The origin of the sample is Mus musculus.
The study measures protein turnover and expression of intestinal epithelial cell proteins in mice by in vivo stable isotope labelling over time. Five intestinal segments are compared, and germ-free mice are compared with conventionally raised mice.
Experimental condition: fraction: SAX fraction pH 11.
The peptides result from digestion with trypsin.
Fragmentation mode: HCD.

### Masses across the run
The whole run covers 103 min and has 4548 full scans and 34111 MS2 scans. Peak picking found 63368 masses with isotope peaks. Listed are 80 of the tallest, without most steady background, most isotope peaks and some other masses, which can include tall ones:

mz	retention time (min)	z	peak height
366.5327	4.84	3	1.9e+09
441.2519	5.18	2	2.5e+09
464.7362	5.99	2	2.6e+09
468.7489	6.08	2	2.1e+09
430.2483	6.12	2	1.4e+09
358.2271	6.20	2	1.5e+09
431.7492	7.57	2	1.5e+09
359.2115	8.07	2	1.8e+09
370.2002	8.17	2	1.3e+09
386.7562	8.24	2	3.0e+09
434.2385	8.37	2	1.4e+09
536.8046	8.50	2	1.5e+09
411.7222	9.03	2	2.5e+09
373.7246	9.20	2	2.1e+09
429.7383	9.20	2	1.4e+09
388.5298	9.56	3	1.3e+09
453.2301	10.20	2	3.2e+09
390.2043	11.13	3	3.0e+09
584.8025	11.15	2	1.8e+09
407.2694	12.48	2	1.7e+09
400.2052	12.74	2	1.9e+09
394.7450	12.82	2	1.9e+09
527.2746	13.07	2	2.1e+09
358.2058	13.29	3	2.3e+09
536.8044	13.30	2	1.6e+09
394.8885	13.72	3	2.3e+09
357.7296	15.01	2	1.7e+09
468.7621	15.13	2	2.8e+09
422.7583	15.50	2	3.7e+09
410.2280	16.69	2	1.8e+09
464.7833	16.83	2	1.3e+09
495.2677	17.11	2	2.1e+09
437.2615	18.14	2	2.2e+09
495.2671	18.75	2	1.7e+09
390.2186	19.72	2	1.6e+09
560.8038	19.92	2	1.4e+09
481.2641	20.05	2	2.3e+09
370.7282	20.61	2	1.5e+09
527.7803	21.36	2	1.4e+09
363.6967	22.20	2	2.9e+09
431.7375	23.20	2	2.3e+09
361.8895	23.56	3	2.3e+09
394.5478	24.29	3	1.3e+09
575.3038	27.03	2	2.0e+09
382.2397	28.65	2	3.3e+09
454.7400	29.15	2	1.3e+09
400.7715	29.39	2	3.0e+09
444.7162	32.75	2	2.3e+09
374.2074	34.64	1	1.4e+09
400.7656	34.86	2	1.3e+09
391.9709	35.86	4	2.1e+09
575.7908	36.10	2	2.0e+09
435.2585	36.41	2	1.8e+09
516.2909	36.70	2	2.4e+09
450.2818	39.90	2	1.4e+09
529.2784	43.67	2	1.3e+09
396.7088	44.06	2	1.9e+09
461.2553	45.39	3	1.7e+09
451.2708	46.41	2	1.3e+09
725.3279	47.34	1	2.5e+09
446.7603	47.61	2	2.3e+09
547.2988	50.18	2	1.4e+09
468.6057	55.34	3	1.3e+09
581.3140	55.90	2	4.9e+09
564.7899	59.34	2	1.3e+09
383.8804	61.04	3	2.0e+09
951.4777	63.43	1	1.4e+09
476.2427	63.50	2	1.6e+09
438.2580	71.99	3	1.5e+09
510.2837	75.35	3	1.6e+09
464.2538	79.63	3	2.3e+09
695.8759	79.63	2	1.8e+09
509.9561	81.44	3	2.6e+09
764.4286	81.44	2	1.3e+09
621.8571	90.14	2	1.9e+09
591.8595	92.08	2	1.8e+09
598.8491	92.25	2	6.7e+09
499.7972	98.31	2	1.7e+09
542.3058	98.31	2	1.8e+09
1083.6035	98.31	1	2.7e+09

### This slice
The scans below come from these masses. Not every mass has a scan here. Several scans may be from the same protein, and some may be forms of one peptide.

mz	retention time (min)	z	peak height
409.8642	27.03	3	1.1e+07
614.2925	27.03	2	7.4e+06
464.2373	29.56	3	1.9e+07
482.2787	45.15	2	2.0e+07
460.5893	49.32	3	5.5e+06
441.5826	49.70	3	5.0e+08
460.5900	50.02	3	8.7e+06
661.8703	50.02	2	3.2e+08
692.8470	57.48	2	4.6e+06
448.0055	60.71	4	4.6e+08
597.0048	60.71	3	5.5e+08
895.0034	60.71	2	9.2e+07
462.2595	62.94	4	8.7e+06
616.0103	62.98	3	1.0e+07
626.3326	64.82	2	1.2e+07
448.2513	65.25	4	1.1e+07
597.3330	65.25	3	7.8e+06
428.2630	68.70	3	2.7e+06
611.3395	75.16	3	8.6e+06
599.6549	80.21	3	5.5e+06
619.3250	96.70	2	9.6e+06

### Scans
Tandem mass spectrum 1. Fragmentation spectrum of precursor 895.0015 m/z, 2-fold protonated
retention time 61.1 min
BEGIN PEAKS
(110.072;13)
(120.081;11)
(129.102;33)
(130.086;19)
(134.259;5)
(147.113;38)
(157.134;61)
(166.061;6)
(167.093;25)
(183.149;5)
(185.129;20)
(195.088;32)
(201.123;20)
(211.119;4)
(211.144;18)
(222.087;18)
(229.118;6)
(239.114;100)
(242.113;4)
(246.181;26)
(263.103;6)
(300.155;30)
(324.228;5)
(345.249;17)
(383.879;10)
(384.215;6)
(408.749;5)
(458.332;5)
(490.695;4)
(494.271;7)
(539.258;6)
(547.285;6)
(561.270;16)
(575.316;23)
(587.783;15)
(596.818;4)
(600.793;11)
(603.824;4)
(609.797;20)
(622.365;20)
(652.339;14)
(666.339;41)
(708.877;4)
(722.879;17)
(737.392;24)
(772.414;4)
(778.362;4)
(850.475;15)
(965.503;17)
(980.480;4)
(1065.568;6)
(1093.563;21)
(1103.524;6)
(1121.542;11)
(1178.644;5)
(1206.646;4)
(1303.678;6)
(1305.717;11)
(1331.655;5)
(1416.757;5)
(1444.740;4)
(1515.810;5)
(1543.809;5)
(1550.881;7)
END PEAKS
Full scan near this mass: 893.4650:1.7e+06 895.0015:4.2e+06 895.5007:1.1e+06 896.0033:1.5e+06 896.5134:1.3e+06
What each peak is: 147.113 y1 | 246.181 y2 | 345.249 y3 | 458.332 y4 | 1550.881 y14 | 239.114 b2 | 778.362 b7 | 1121.542 b10 | 561.270 b10++ | 609.797 b11++ | 1331.655 b12 | 666.339 b12++ | 1444.740 b13 | 722.879 b13++ | 1543.809 b14 | 772.414 b14++ | 129.102 y1-H2O | 130.086 y1-NH3 | 1103.524 b10-H2O | 600.793 b11-H2O++ | 211.119 a2 | 1303.678 a12 | 1416.757 a13 | 183.149 int. PI-CO | 201.123 int. DL-CO | 211.144 int. PI | 229.118 int. DL | 324.228 int. PII | 110.072 imm H
Putative IDs:
- THPGNRDLETPIIVVK (99%)
From: Villin-1 (Vil1, Q62468)

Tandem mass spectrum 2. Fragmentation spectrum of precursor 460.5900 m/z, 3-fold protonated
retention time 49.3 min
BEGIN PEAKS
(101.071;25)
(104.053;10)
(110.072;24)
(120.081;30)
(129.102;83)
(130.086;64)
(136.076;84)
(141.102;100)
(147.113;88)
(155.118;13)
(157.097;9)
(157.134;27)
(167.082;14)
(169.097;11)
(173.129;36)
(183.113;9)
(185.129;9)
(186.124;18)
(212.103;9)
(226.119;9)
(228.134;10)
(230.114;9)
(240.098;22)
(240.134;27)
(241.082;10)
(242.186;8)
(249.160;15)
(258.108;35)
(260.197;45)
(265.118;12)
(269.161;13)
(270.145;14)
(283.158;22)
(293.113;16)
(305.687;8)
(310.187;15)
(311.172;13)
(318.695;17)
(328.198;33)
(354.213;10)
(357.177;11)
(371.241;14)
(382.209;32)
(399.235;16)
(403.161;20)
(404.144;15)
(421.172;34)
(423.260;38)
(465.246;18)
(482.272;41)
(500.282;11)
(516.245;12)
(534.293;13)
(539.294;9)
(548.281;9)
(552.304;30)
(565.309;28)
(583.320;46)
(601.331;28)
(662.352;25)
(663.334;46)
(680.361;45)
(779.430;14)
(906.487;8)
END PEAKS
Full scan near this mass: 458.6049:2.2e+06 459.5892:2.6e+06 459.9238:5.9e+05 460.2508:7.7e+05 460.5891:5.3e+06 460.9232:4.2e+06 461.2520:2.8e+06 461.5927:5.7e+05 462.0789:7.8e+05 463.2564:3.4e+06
What each peak is: 147.113 y1 | 260.197 y2 | 423.260 y3 | 552.304 y4 | 680.361 y5 | 779.430 y6 | 186.124 b1 | 328.198 b3 | 399.235 b4 | 500.282 b5 | 601.331 b6 | 129.102 y1-H2O | 130.086 y1-NH3 | 242.186 y2-H2O | 534.293 y4-H2O | 662.352 y5-H2O | 663.334 y5-NH3 | 240.134 b2-NH3 | 120.081 b2-H2O++ | 310.187 b3-H2O | 311.172 b3-NH3 | 382.209 b4-NH3 | 482.272 b5-H2O | 583.320 b6-H2O | 371.241 a4 | 228.134 int. VQ | 230.114 int. QE-CO | 240.098 int. QE-H2O | 258.108 int. QE | 265.118 int. EY-CO | 293.113 int. EY | 357.177 int. VQE | 403.161 int. QEY-H2O | 421.172 int. QEY | 101.071 imm Q | 136.076 imm Y
Putative IDs:
- (+57.02)-KAAATTVQEYLK (90%)
From: Villin-1 (Vil1, Q62468)

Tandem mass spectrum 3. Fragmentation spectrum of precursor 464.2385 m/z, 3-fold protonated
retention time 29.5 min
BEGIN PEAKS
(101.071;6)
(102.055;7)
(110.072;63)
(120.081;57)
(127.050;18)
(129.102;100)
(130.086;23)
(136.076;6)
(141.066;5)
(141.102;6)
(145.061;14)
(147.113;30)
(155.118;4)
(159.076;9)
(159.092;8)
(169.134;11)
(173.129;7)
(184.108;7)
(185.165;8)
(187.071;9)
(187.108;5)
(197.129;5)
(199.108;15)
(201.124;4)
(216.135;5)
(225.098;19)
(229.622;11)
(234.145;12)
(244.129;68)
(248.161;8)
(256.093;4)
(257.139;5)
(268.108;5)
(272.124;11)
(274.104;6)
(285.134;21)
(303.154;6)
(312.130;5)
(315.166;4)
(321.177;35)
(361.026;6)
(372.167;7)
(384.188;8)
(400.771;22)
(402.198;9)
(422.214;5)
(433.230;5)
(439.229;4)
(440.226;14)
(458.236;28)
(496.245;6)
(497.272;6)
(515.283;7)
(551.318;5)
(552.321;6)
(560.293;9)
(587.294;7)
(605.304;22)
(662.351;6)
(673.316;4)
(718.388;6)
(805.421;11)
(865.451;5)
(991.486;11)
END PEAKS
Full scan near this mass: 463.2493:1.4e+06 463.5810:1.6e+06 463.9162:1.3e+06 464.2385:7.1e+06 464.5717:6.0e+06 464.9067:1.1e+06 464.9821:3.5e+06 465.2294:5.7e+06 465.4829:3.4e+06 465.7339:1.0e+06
What each peak is: 147.113 y1 | 234.145 y2 | 321.177 y3 | 458.236 y4 | 229.622 y4++ | 605.304 y5 | 303.154 y5++ | 718.388 y6 | 805.421 y7 | 991.486 y9 | 496.245 y9++ | 560.293 y10++ | 272.124 b2 | 673.316 b6 | 129.102 y1-H2O | 130.086 y1-NH3 | 216.135 y2-H2O | 440.226 y4-H2O | 587.294 y5-H2O | 439.229 b4-H2O | 285.134 b5-NH3++ | 145.061 a1 | 244.129 a2 | 159.076 int. GE-CO | 173.129 int. SL-CO | 187.071 int. GE | 201.124 int. SL | 225.098 int. HS | 256.093 int. GES-H2O | 274.104 int. GES | 312.130 int. HSS | 315.166 int. KGE | 372.167 int. FHS | 402.198 int. KGES | 102.055 imm E | 110.072 imm H | 120.081 imm F
Putative IDs:
- (+57.02)-DVKGESLFHSSK (70%)
From: Epithelial cell adhesion molecule (Epcam, Q99JW5), if the peptide is right

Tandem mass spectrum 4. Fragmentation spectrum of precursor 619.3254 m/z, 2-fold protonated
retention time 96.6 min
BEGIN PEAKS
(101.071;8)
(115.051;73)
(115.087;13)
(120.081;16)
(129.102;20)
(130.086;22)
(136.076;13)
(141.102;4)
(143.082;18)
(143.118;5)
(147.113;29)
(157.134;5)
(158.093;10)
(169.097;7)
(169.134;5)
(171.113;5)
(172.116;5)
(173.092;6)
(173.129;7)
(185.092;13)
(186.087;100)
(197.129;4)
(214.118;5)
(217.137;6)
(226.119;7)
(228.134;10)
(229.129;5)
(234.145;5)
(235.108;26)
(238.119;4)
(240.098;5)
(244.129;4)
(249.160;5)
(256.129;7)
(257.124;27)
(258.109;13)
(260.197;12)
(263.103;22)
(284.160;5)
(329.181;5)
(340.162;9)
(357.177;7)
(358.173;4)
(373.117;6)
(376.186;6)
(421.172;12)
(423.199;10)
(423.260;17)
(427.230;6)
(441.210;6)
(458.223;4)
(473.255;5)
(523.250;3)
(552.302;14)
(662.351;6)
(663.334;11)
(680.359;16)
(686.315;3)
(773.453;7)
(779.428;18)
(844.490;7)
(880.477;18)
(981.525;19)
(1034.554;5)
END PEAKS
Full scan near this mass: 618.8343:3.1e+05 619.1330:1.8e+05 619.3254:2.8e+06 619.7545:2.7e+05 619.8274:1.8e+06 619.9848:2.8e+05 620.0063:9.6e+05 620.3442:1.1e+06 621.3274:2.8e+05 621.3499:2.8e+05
Relative to scan 2, this peptide measures about 142.11 Da lighter. Recurring here: that scan's y1, y2, y3, y4, y5 and y6. Moved by the same mass: that scan's b3 to 186.087 (b2 here), b4 to 257.124 (b3 here), b5 to 358.173 (b4 here).
What each peak is: 147.113 y1 | 260.197 y2 | 423.260 y3 | 552.302 y4 | 680.359 y5 | 779.428 y6 | 880.477 y7 | 981.525 y8 | 115.051 b1 | 186.087 b2 | 257.124 b3 | 358.173 b4 | 129.102 y1-H2O | 130.086 y1-NH3 | 662.351 y5-H2O | 663.334 y5-NH3 | 1034.554 y9-H2O | 340.162 b4-H2O | 441.210 b5-H2O | 158.093 a2 | 229.129 a3 | 115.087 int. AA-CO | 143.082 int. AA | 173.092 int. AT | 226.119 int. AAT-H2O | 228.134 int. VQ | 240.098 int. QE-H2O | 244.129 int. AAT | 258.109 int. QE | 329.181 int. TVQ | 357.177 int. VQE | 421.172 int. QEY | 458.223 int. TVQE | 101.071 imm Q | 136.076 imm Y
Putative IDs:
- (+43.01)-AAATTVQEYLK (85%)
From: Villin-1 (Vil1, Q62468)

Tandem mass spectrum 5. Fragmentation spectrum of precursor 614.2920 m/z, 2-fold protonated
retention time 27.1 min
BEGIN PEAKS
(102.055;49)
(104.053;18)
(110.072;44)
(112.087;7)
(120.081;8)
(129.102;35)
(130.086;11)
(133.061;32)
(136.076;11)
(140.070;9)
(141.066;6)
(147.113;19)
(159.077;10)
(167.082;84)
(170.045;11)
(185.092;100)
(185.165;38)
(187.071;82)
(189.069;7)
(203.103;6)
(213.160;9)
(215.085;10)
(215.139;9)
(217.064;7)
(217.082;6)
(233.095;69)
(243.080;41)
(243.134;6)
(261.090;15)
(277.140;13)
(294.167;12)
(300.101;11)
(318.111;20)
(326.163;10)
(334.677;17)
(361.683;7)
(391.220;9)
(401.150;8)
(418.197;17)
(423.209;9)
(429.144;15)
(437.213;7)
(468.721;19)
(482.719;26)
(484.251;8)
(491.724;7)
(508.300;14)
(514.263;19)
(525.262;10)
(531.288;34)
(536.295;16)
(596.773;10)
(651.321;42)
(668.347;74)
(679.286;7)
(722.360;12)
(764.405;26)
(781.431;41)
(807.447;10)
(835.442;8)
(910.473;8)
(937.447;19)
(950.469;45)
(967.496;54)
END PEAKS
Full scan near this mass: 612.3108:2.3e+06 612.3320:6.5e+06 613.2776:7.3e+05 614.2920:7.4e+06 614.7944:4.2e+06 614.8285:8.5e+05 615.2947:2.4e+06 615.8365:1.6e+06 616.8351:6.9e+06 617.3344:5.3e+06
What each peak is: 133.061 y1 | 531.288 y4 | 668.347 y5 | 334.677 y5++ | 781.431 y6 | 391.220 y6++ | 910.473 y7 | 967.496 y8 | 484.251 y8++ | 261.090 b2 | 318.111 b3 | 491.724 b8++ | 514.263 y4-NH3 | 651.321 y5-NH3 | 326.163 y5-NH3++ | 764.405 y6-NH3 | 950.469 y8-NH3 | 243.080 b2-H2O | 300.101 b3-H2O | 429.144 b4-H2O | 679.286 b6-H2O | 418.197 b7-H2O++ | 482.719 b8-H2O++ | 102.055 a1 | 233.095 a2 | 159.077 int. GE-CO | 187.071 int. GE | 189.069 int. MG | 215.139 int. EI-CO | 243.134 int. EI | 294.167 int. HR | 423.209 int. HRE | 437.213 int. GEIH | 536.295 int. EIHR | 104.053 imm M | 110.072 imm H | 112.087 imm R-NH3
Putative IDs:
- EMGEIHRELN (99%)
From: Epithelial cell adhesion molecule (Epcam, Q99JW5)

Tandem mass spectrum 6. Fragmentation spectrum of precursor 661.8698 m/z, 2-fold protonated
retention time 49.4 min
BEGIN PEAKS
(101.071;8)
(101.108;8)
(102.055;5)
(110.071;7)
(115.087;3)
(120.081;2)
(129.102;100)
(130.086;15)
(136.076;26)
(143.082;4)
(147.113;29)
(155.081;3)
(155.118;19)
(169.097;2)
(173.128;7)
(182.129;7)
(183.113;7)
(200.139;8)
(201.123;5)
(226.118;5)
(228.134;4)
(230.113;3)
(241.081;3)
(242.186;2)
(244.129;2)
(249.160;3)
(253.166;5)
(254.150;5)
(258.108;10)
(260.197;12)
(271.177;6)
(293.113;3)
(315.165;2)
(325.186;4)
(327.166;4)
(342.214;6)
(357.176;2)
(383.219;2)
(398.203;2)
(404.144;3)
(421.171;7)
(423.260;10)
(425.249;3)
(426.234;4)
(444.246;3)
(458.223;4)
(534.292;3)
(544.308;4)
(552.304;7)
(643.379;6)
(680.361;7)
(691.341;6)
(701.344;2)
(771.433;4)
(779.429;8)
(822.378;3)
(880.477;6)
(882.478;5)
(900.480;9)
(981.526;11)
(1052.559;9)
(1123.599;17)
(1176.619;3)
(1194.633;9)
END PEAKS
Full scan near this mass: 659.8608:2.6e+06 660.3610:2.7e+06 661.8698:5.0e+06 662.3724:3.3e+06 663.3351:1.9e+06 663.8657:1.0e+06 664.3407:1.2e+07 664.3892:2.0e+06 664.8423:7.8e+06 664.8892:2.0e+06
Compared with scan 2, the neutral mass is about 57.02 Da lighter. Shared peaks include that scan's y1, y2, y3, y4, y5 and y6. Shifted by that mass: scan 2's b3 to 271.177, b4 to 342.214, b6 to 544.308.
What each peak is: 147.113 y1 | 260.197 y2 | 423.260 y3 | 552.304 y4 | 680.361 y5 | 779.429 y6 | 880.477 y7 | 981.526 y8 | 1052.559 y9 | 1123.599 y10 | 1194.633 y11 | 200.139 b2 | 271.177 b3 | 342.214 b4 | 544.308 b6 | 643.379 b7 | 771.433 b8 | 900.480 b9 | 1176.619 b11 | 129.102 y1-H2O | 130.086 y1-NH3 | 242.186 y2-H2O | 534.292 y4-H2O | 182.129 b2-H2O | 183.113 b2-NH3 | 253.166 b3-H2O | 254.150 b3-NH3 | 325.186 b4-NH3 | 425.249 b5-H2O | 426.234 b5-NH3 | 101.108 a1 | 115.087 int. AA-CO | 143.082 int. AA | 173.128 int. TV-CO | 201.123 int. TV | 226.118 int. AAT-H2O | 228.134 int. VQ | 230.113 int. QE-CO | 244.129 int. AAT | 258.108 int. QE | 293.113 int. EY | 315.165 int. AAAT | 357.176 int. VQE | 421.171 int. QEY | 458.223 int. TVQE | 101.071 imm Q | 102.055 imm E | 136.076 imm Y
Putative IDs:
- KAAATTVQEYLK (99%)
From: Villin-1 (Vil1, Q62468)

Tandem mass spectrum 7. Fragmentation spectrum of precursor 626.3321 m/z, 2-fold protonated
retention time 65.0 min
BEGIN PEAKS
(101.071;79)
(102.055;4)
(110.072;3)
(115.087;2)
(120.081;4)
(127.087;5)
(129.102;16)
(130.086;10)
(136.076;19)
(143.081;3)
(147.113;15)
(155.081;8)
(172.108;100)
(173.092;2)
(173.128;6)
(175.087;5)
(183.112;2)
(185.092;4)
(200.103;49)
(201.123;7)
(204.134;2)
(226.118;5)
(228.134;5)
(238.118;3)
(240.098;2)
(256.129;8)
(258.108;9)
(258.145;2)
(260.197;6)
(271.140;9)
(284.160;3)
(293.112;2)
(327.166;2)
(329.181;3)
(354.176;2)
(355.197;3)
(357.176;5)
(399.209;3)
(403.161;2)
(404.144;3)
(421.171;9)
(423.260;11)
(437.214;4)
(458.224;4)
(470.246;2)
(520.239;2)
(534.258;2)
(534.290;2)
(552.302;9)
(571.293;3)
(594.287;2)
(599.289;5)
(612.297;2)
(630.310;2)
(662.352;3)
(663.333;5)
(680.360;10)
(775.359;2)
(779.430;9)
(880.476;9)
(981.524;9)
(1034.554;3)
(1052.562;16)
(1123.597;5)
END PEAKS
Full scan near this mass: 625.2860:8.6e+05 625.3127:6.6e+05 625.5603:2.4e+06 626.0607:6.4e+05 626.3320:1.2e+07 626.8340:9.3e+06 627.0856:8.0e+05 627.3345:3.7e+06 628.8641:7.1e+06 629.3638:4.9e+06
Compared with scan 4, the neutral mass is about 14.01 Da heavier. Recurring here: that scan's y1, y2, y3, y4, y5, y6, y7 and y8. Shifted by that mass: that scan's b2 to 200.103, b3 to 271.140.
What each peak is: 147.113 y1 | 260.197 y2 | 423.260 y3 | 552.302 y4 | 680.360 y5 | 779.430 y6 | 880.476 y7 | 981.524 y8 | 1052.562 y9 | 1123.597 y10 | 200.103 b2 | 271.140 b3 | 129.102 y1-H2O | 130.086 y1-NH3 | 534.290 y4-H2O | 662.352 y5-H2O | 663.333 y5-NH3 | 1034.554 y9-H2O | 354.176 b4-H2O | 101.071 a1 | 172.108 a2 | 115.087 int. AA-CO | 143.081 int. AA | 155.081 int. AT-H2O | 173.092 int. AT | 173.128 int. TV-CO | 183.112 int. TV-H2O | 201.123 int. TV | 228.134 int. VQ | 240.098 int. QE-H2O | 258.108 int. QE | 293.112 int. EY | 329.181 int. TVQ | 357.176 int. VQE | 403.161 int. QEY-H2O | 421.171 int. QEY | 458.224 int. TVQE | 520.239 int. VQEY | 534.258 int. QEYL | 102.055 imm E | 136.076 imm Y
Putative IDs:
- (+57.02)-AAATTVQEYLK (85%)
From: Villin-1 (Vil1, Q62468)

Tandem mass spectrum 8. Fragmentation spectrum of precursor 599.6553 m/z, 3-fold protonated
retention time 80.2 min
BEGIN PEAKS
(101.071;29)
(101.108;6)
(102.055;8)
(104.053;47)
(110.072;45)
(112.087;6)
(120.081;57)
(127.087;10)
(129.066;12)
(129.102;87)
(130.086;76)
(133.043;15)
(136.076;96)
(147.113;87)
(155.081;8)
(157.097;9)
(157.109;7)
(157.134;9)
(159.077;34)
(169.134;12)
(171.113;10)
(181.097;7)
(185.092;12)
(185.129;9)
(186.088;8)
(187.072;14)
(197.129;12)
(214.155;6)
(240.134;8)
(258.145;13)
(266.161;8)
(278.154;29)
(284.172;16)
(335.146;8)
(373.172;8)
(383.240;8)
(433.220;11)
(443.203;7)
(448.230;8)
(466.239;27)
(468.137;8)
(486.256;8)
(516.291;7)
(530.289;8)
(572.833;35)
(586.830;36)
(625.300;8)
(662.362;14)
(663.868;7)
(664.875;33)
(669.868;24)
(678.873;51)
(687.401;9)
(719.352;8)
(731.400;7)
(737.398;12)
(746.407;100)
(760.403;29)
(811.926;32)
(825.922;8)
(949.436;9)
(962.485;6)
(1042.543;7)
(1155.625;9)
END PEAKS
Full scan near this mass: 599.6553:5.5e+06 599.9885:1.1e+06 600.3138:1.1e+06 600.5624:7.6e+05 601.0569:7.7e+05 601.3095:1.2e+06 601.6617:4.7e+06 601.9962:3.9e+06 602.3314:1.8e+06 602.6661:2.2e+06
What each peak is: 147.113 y1 | 278.154 y2 | 625.300 y5 | 433.220 b3 | 530.289 b10++ | 586.830 b11++ | 678.873 b13++ | 760.403 b14++ | 825.922 b15++ | 129.102 y1-H2O | 130.086 y1-NH3 | 811.926 y15-H2O++ | 486.256 b9-NH3++ | 1042.543 b10-NH3 | 1155.625 b11-NH3 | 669.868 b13-H2O++ | 101.071 int. GA-CO | 129.066 int. GA | 157.097 int. PS-CO | 157.134 int. AI-CO | 159.077 int. EG-CO | 171.113 int. GL | 185.092 int. PS | 185.129 int. AI | 187.072 int. EG | 101.108 imm K | 102.055 imm E | 104.053 imm M | 112.087 imm R-NH3 | 120.081 imm F | 136.076 imm Y
Putative IDs:
- RFEGLTARGAIPSYMK (90%)
From: Serine/threonine-protein kinase 38 (Stk38, Q91VJ4)

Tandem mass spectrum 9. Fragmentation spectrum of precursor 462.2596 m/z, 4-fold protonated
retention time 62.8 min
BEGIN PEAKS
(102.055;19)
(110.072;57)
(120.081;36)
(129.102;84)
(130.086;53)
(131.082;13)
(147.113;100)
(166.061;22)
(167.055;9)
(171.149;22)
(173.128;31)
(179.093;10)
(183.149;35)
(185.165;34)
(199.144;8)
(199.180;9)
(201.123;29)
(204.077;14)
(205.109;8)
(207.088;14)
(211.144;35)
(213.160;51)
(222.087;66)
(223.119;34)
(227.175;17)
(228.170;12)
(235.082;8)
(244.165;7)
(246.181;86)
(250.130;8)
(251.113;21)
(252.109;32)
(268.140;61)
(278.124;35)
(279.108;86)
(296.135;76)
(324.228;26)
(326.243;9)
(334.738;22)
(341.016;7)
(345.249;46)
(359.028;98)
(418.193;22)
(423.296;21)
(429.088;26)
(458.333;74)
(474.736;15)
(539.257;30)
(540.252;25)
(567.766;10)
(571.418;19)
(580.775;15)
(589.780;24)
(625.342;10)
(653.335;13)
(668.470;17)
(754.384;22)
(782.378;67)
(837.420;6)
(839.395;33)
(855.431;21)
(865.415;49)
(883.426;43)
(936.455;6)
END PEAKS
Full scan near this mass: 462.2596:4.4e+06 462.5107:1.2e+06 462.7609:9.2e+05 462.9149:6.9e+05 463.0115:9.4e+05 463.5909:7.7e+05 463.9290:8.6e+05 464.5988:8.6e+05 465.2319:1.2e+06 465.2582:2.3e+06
What each peak is: 147.113 y1 | 246.181 y2 | 345.249 y3 | 173.128 y3++ | 458.333 y4 | 571.418 y5 | 668.470 y6 | 334.738 y6++ | 296.135 b2 | 418.193 b7++ | 474.736 b8++ | 539.257 b9++ | 589.780 b10++ | 129.102 y1-H2O | 130.086 y1-NH3 | 228.170 y2-H2O | 278.124 b2-H2O | 580.775 b10-H2O++ | 131.082 a1 | 268.140 a2 | 324.228 int. PII | 326.243 int. IIV | 423.296 int. PIIV | 540.252 int. PGNRD | 653.335 int. PGNRDL | 102.055 imm E | 110.072 imm H
Putative IDs:
- (+57.02)-THPGNRDLETPIIVVK (40%)
- TH(+57.02)PGNRDLETPIIVVK (35%)
Too few site-determining ions to place the modification firmly.
From: Villin-1 (Vil1, Q62468), if the peptide is right

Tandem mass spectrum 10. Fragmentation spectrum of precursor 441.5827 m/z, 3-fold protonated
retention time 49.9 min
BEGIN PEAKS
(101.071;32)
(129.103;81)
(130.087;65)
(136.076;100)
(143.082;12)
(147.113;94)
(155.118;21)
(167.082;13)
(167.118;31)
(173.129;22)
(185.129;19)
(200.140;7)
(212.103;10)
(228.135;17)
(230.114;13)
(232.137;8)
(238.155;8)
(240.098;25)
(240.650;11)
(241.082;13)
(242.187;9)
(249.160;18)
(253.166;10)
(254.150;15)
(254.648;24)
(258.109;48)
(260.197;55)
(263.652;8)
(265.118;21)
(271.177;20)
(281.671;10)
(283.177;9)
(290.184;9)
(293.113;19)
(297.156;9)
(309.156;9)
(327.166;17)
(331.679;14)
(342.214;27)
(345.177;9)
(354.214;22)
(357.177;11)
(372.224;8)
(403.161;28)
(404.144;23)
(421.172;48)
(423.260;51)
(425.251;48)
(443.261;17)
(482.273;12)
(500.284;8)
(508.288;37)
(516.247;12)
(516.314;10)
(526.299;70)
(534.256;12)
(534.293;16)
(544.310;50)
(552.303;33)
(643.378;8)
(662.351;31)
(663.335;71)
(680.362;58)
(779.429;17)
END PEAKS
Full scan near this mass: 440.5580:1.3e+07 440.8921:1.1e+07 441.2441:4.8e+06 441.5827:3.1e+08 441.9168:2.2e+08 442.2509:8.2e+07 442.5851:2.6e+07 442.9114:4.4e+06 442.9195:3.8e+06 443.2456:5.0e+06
Same neutral mass as scan 6, at another charge. Recurring here: scan 6's b6, b7, y1, y2, y3, y4, y5 and y6.
What each peak is: 147.113 y1 | 260.197 y2 | 423.260 y3 | 552.303 y4 | 680.362 y5 | 779.429 y6 | 200.140 b2 | 271.177 b3 | 342.214 b4 | 443.261 b5 | 544.310 b6 | 643.378 b7 | 129.103 y1-H2O | 130.087 y1-NH3 | 242.187 y2-H2O | 534.293 y4-H2O | 662.351 y5-H2O | 663.335 y5-NH3 | 331.679 y5-H2O++ | 253.166 b3-H2O | 254.150 b3-NH3 | 425.251 b5-H2O | 526.299 b6-H2O | 263.652 b6-H2O++ | 516.314 a6 | 143.082 int. AA | 228.135 int. VQ | 230.114 int. QE-CO | 240.098 int. QE-H2O | 258.109 int. QE | 265.118 int. EY-CO | 293.113 int. EY | 345.177 int. AATT | 357.177 int. VQE | 403.161 int. QEY-H2O | 421.172 int. QEY | 534.256 int. QEYL | 101.071 imm Q | 136.076 imm Y
Putative IDs:
- KAAATTVQEYLK (99%)
From: Villin-1 (Vil1, Q62468)

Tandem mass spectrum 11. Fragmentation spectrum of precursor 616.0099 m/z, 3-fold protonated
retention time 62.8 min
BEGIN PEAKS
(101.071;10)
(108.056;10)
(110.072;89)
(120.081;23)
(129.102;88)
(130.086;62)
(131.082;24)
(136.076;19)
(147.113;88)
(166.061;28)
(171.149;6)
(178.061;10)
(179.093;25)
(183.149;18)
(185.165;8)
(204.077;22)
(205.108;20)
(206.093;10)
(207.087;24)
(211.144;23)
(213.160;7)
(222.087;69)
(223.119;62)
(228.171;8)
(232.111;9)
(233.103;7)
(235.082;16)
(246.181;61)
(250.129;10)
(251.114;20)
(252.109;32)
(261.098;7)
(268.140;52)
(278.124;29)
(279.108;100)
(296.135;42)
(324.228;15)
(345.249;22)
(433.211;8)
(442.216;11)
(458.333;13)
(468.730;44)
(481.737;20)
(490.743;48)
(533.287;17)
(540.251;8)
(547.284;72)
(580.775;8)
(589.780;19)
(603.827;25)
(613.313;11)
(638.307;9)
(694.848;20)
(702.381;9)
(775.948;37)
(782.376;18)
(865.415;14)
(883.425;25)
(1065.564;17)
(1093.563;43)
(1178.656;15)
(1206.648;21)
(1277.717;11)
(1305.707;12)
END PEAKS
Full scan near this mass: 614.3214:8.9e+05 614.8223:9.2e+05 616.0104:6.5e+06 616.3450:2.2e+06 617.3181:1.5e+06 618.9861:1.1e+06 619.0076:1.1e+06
What each peak is: 147.113 y1 | 246.181 y2 | 345.249 y3 | 458.333 y4 | 775.948 y14++ | 296.135 b2 | 589.780 b10++ | 638.307 b11++ | 694.848 b12++ | 129.102 y1-H2O | 130.086 y1-NH3 | 228.171 y2-H2O | 278.124 b2-H2O | 580.775 b10-H2O++ | 268.140 a2 | 324.228 int. PII | 540.251 int. PGNRD | 110.072 imm H
Putative IDs:
- TH(+57.02)PGNRDLETPIIVVK (20%)
- (+57.02)-THPGNRDLETPIIVVK (20%)
Too few site-determining ions to place the modification firmly.
From: Villin-1 (Vil1, Q62468), if the peptide is right

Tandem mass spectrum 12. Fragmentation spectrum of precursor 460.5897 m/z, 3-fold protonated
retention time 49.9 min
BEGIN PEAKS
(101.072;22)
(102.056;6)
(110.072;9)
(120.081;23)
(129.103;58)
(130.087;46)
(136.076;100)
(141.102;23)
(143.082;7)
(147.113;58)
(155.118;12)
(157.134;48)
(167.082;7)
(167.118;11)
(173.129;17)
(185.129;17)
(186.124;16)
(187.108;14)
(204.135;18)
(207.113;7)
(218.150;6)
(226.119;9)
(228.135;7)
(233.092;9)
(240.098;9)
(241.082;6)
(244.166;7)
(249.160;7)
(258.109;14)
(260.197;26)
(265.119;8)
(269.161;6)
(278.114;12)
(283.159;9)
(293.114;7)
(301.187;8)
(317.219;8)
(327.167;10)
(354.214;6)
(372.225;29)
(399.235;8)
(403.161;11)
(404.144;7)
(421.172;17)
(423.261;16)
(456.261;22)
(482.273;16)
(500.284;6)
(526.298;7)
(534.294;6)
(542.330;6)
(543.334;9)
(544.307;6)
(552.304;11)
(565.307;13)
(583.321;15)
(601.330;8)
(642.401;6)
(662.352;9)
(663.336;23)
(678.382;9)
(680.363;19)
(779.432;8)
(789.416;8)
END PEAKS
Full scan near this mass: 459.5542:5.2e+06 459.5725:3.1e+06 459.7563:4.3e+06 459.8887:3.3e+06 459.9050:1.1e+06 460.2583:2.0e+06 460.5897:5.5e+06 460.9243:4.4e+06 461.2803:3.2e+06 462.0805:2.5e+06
Same precursor as scan 2. The peaks in common include scan 2's b5, b6, y1, y2, y3, y4, y5 and y6.
What each peak is: 147.113 y1 | 260.197 y2 | 423.261 y3 | 552.304 y4 | 680.363 y5 | 779.432 y6 | 186.124 b1 | 399.235 b4 | 500.284 b5 | 601.330 b6 | 129.103 y1-H2O | 130.087 y1-NH3 | 534.294 y4-H2O | 662.352 y5-H2O | 663.336 y5-NH3 | 482.273 b5-H2O | 583.321 b6-H2O | 403.161 int. QEY-H2O | 421.172 int. QEY | 101.072 imm Q | 102.056 imm E | 136.076 imm Y
Putative IDs:
- (+57.02)-KAAATTVQEYLK (75%)
- K(+57.02)AAATTVQEYLK (15%)
Too few site-determining ions to place the modification firmly.
From: Villin-1 (Vil1, Q62468)

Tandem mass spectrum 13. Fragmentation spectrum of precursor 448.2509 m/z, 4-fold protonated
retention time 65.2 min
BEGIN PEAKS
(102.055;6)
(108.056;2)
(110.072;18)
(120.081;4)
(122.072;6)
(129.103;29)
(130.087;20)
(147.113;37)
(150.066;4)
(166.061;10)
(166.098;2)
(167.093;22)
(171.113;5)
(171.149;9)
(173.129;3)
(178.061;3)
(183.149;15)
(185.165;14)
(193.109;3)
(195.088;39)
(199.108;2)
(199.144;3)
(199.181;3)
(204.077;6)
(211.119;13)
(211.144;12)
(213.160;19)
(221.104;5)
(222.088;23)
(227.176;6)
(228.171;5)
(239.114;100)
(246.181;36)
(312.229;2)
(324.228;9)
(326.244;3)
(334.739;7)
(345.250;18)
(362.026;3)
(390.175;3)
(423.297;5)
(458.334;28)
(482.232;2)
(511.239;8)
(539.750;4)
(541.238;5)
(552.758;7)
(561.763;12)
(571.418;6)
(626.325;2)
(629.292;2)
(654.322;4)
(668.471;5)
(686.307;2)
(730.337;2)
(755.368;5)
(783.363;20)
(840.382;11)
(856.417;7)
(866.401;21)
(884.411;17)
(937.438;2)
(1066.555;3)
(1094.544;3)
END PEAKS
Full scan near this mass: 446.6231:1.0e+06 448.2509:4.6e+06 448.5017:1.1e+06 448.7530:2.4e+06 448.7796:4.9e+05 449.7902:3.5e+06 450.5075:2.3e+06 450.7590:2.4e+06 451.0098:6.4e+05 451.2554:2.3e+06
Compared with scan 1, this peptide measures about 0.99 Da heavier. Recurring here: that scan's b2, y1, y2, y3 and y4. Moved by the same mass, divided by the ion's charge: scan 1's b10++ to 561.763.
What each peak is: 147.113 y1 | 246.181 y2 | 345.250 y3 | 173.129 y3++ | 458.334 y4 | 571.418 y5 | 668.471 y6 | 334.739 y6++ | 239.114 b2 | 390.175 b7++ | 511.239 b9++ | 561.763 b10++ | 129.103 y1-H2O | 130.087 y1-NH3 | 228.171 y2-H2O | 221.104 b2-H2O | 552.758 b10-H2O++ | 211.119 a2 | 171.113 int. TP-CO | 171.149 int. VV-CO | 183.149 int. PI-CO | 185.165 int. IV-CO | 199.108 int. TP | 199.144 int. VV | 199.181 int. II-CO | 211.144 int. PI | 213.160 int. IV | 227.176 int. II | 312.229 int. IVV | 324.228 int. PII | 326.244 int. IIV | 423.297 int. PIIV | 541.238 int. PGN(+0.98)RD | 654.322 int. PGN(+0.98)RDL | 102.055 imm E | 110.072 imm H
Putative IDs:
- THPGN(+0.98)RDLETPIIVVK (90%)
From: Villin-1 (Vil1, Q62468)

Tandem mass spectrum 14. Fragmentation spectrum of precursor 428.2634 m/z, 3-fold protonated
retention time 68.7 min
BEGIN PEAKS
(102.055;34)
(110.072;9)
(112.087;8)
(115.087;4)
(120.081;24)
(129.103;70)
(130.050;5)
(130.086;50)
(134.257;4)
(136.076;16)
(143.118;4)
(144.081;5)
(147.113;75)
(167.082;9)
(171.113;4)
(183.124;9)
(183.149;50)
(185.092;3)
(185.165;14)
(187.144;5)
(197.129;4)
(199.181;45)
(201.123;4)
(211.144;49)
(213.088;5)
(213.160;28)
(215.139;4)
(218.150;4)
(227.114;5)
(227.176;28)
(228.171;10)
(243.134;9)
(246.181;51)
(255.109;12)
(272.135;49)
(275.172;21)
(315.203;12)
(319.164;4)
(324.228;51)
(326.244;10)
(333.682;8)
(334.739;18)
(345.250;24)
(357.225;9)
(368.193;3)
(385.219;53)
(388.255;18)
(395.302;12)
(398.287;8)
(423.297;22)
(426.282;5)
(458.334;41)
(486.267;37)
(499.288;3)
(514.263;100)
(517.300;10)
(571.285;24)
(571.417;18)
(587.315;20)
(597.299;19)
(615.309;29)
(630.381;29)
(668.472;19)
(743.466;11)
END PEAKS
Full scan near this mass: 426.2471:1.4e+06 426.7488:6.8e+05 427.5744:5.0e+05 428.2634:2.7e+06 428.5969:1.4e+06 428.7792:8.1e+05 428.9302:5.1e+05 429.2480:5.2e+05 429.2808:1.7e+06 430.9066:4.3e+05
Relative to scan 1, this peptide measures about 506.22 Da lighter. Recurring here: that scan's y1, y2, y3 and y4. Shifted by that mass: that scan's b7 to 272.135 (b2 here), b10 to 615.309 (b5 here).
What each peak is: 147.113 y1 | 246.181 y2 | 345.250 y3 | 458.334 y4 | 571.417 y5 | 668.472 y6 | 334.739 y6++ | 272.135 b2 | 385.219 b3 | 514.263 b4 | 615.309 b5 | 129.103 y1-H2O | 130.086 y1-NH3 | 228.171 y2-H2O | 255.109 b2-NH3 | 368.193 b3-NH3 | 597.299 b5-H2O | 357.225 a3 | 486.267 a4 | 587.315 a5 | 183.149 int. PI-CO | 185.165 int. IV-CO | 199.181 int. II-CO | 211.144 int. PI | 213.160 int. IV | 215.139 int. LE-CO | 227.176 int. II | 243.134 int. LE | 324.228 int. PII | 326.244 int. IIV | 423.297 int. PIIV | 102.055 imm E | 112.087 imm R-NH3
Putative IDs:
- RDLETPIIVVK (99%)
From: Villin-1 (Vil1, Q62468)

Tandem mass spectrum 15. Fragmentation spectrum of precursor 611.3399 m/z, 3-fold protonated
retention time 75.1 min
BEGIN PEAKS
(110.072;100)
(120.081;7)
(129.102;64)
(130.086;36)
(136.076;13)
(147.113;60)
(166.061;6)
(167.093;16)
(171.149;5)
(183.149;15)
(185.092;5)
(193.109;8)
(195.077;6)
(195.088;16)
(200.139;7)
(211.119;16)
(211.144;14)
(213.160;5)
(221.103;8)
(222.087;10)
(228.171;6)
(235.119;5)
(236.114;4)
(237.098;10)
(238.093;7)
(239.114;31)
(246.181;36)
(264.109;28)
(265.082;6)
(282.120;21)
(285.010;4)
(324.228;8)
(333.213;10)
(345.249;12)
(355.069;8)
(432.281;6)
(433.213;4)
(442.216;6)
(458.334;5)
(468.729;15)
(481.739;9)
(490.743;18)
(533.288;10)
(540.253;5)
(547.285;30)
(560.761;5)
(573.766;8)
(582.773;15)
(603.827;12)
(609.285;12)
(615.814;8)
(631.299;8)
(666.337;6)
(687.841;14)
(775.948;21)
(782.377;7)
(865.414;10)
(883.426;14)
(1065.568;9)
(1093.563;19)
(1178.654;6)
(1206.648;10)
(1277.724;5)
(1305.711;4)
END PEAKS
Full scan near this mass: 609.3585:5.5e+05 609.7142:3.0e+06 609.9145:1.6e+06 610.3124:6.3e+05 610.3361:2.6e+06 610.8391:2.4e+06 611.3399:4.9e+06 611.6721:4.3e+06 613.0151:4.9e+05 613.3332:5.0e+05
What each peak is: 147.113 y1 | 246.181 y2 | 345.249 y3 | 458.334 y4 | 775.948 y14++ | 282.120 b2 | 582.773 b10++ | 631.299 b11++ | 687.841 b12++ | 129.102 y1-H2O | 130.086 y1-NH3 | 228.171 y2-H2O | 264.109 b2-H2O | 573.766 b10-H2O++ | 324.228 int. PII | 540.253 int. PGNRD | 110.072 imm H
Putative IDs:
- (+43.01)-THPGNRDLETPIIVVK (35%)
From: Villin-1 (Vil1, Q62468), if the peptide is right

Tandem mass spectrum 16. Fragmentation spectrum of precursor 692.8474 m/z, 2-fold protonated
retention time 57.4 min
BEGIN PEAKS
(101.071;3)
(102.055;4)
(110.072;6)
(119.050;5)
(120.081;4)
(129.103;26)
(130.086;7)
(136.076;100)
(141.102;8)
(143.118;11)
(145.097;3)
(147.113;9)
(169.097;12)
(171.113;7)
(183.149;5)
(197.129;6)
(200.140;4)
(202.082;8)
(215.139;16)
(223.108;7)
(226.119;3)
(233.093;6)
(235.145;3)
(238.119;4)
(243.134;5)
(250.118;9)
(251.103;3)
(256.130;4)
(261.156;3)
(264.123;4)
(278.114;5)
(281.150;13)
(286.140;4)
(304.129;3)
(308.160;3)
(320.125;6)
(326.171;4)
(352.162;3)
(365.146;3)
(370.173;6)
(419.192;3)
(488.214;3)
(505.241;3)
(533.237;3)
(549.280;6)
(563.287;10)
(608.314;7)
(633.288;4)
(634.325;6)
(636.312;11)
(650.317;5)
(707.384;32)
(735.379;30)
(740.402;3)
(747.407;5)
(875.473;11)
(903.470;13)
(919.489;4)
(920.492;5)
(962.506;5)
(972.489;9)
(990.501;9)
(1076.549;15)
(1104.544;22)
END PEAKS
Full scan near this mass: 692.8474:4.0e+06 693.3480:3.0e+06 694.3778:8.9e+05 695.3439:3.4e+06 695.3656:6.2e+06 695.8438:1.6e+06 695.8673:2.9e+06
What each peak is: 281.150 y2 | 650.317 y6 | 251.103 b2 | 549.280 b5 | 636.312 b6 | 735.379 b7 | 903.470 b9 | 990.501 b10 | 1104.544 b11 | 633.288 y6-NH3 | 233.093 b2-H2O | 304.129 b3-H2O | 972.489 b10-H2O | 223.108 a2 | 608.314 a6 | 707.384 a7 | 875.473 a9 | 962.506 a10 | 1076.549 a11 | 141.102 int. PA-CO | 169.097 int. PA | 197.129 int. VP | 202.082 int. SN | 238.119 int. PAS-H2O | 250.118 int. NY-CO | 256.130 int. PAS | 278.114 int. NY | 365.146 int. SNY | 370.173 int. PASN | 533.237 int. PASNY | 136.076 imm Y
Putative IDs:
- YSAARSVPASNYV (99%)
From: Claudin-4 (Cldn4, O35054)

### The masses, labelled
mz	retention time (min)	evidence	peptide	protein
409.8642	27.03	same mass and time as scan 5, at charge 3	EMGEIHRELN	Epcam
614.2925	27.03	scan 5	EMGEIHRELN	Epcam
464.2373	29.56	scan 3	(+57.02)-DVKGESLFHSSK (uncertain)	Epcam, if the peptide is right
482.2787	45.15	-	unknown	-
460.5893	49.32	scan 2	(+57.02)-KAAATTVQEYLK	Vil1
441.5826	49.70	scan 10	KAAATTVQEYLK	Vil1
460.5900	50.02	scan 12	(+57.02)-KAAATTVQEYLK (site uncertain)	Vil1
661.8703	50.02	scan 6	KAAATTVQEYLK	Vil1
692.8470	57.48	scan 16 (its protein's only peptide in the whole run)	YSAARSVPASNYV	Cldn4 (rests on one peptide)
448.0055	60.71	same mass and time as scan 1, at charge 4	THPGNRDLETPIIVVK	Vil1
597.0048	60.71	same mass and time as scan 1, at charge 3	THPGNRDLETPIIVVK	Vil1
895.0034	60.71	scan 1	THPGNRDLETPIIVVK	Vil1
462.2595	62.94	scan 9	(+57.02)-THPGNRDLETPIIVVK (only a guess)	Vil1, if the peptide is right
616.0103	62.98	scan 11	TH(+57.02)PGNRDLETPIIVVK (only a guess)	Vil1, if the peptide is right
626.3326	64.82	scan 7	(+57.02)-AAATTVQEYLK	Vil1
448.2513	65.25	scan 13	THPGN(+0.98)RDLETPIIVVK	Vil1
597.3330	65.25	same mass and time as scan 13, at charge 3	THPGN(+0.98)RDLETPIIVVK	Vil1
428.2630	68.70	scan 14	RDLETPIIVVK	Vil1
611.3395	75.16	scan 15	(+43.01)-THPGNRDLETPIIVVK (only a guess)	Vil1, if the peptide is right
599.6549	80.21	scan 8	RFEGLTARGAIPSYMK	Stk38
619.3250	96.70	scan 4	(+43.01)-AAATTVQEYLK	Vil1

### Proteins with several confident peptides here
- Scans 1, 2, 4, 6, 7, 10, 12, 13 and 14: 4 peptides of Villin-1 (Vil1, Q62468). These scans cover residues 672-699 of its 827 residues. Scans 9, 11 and 15 may belong here too.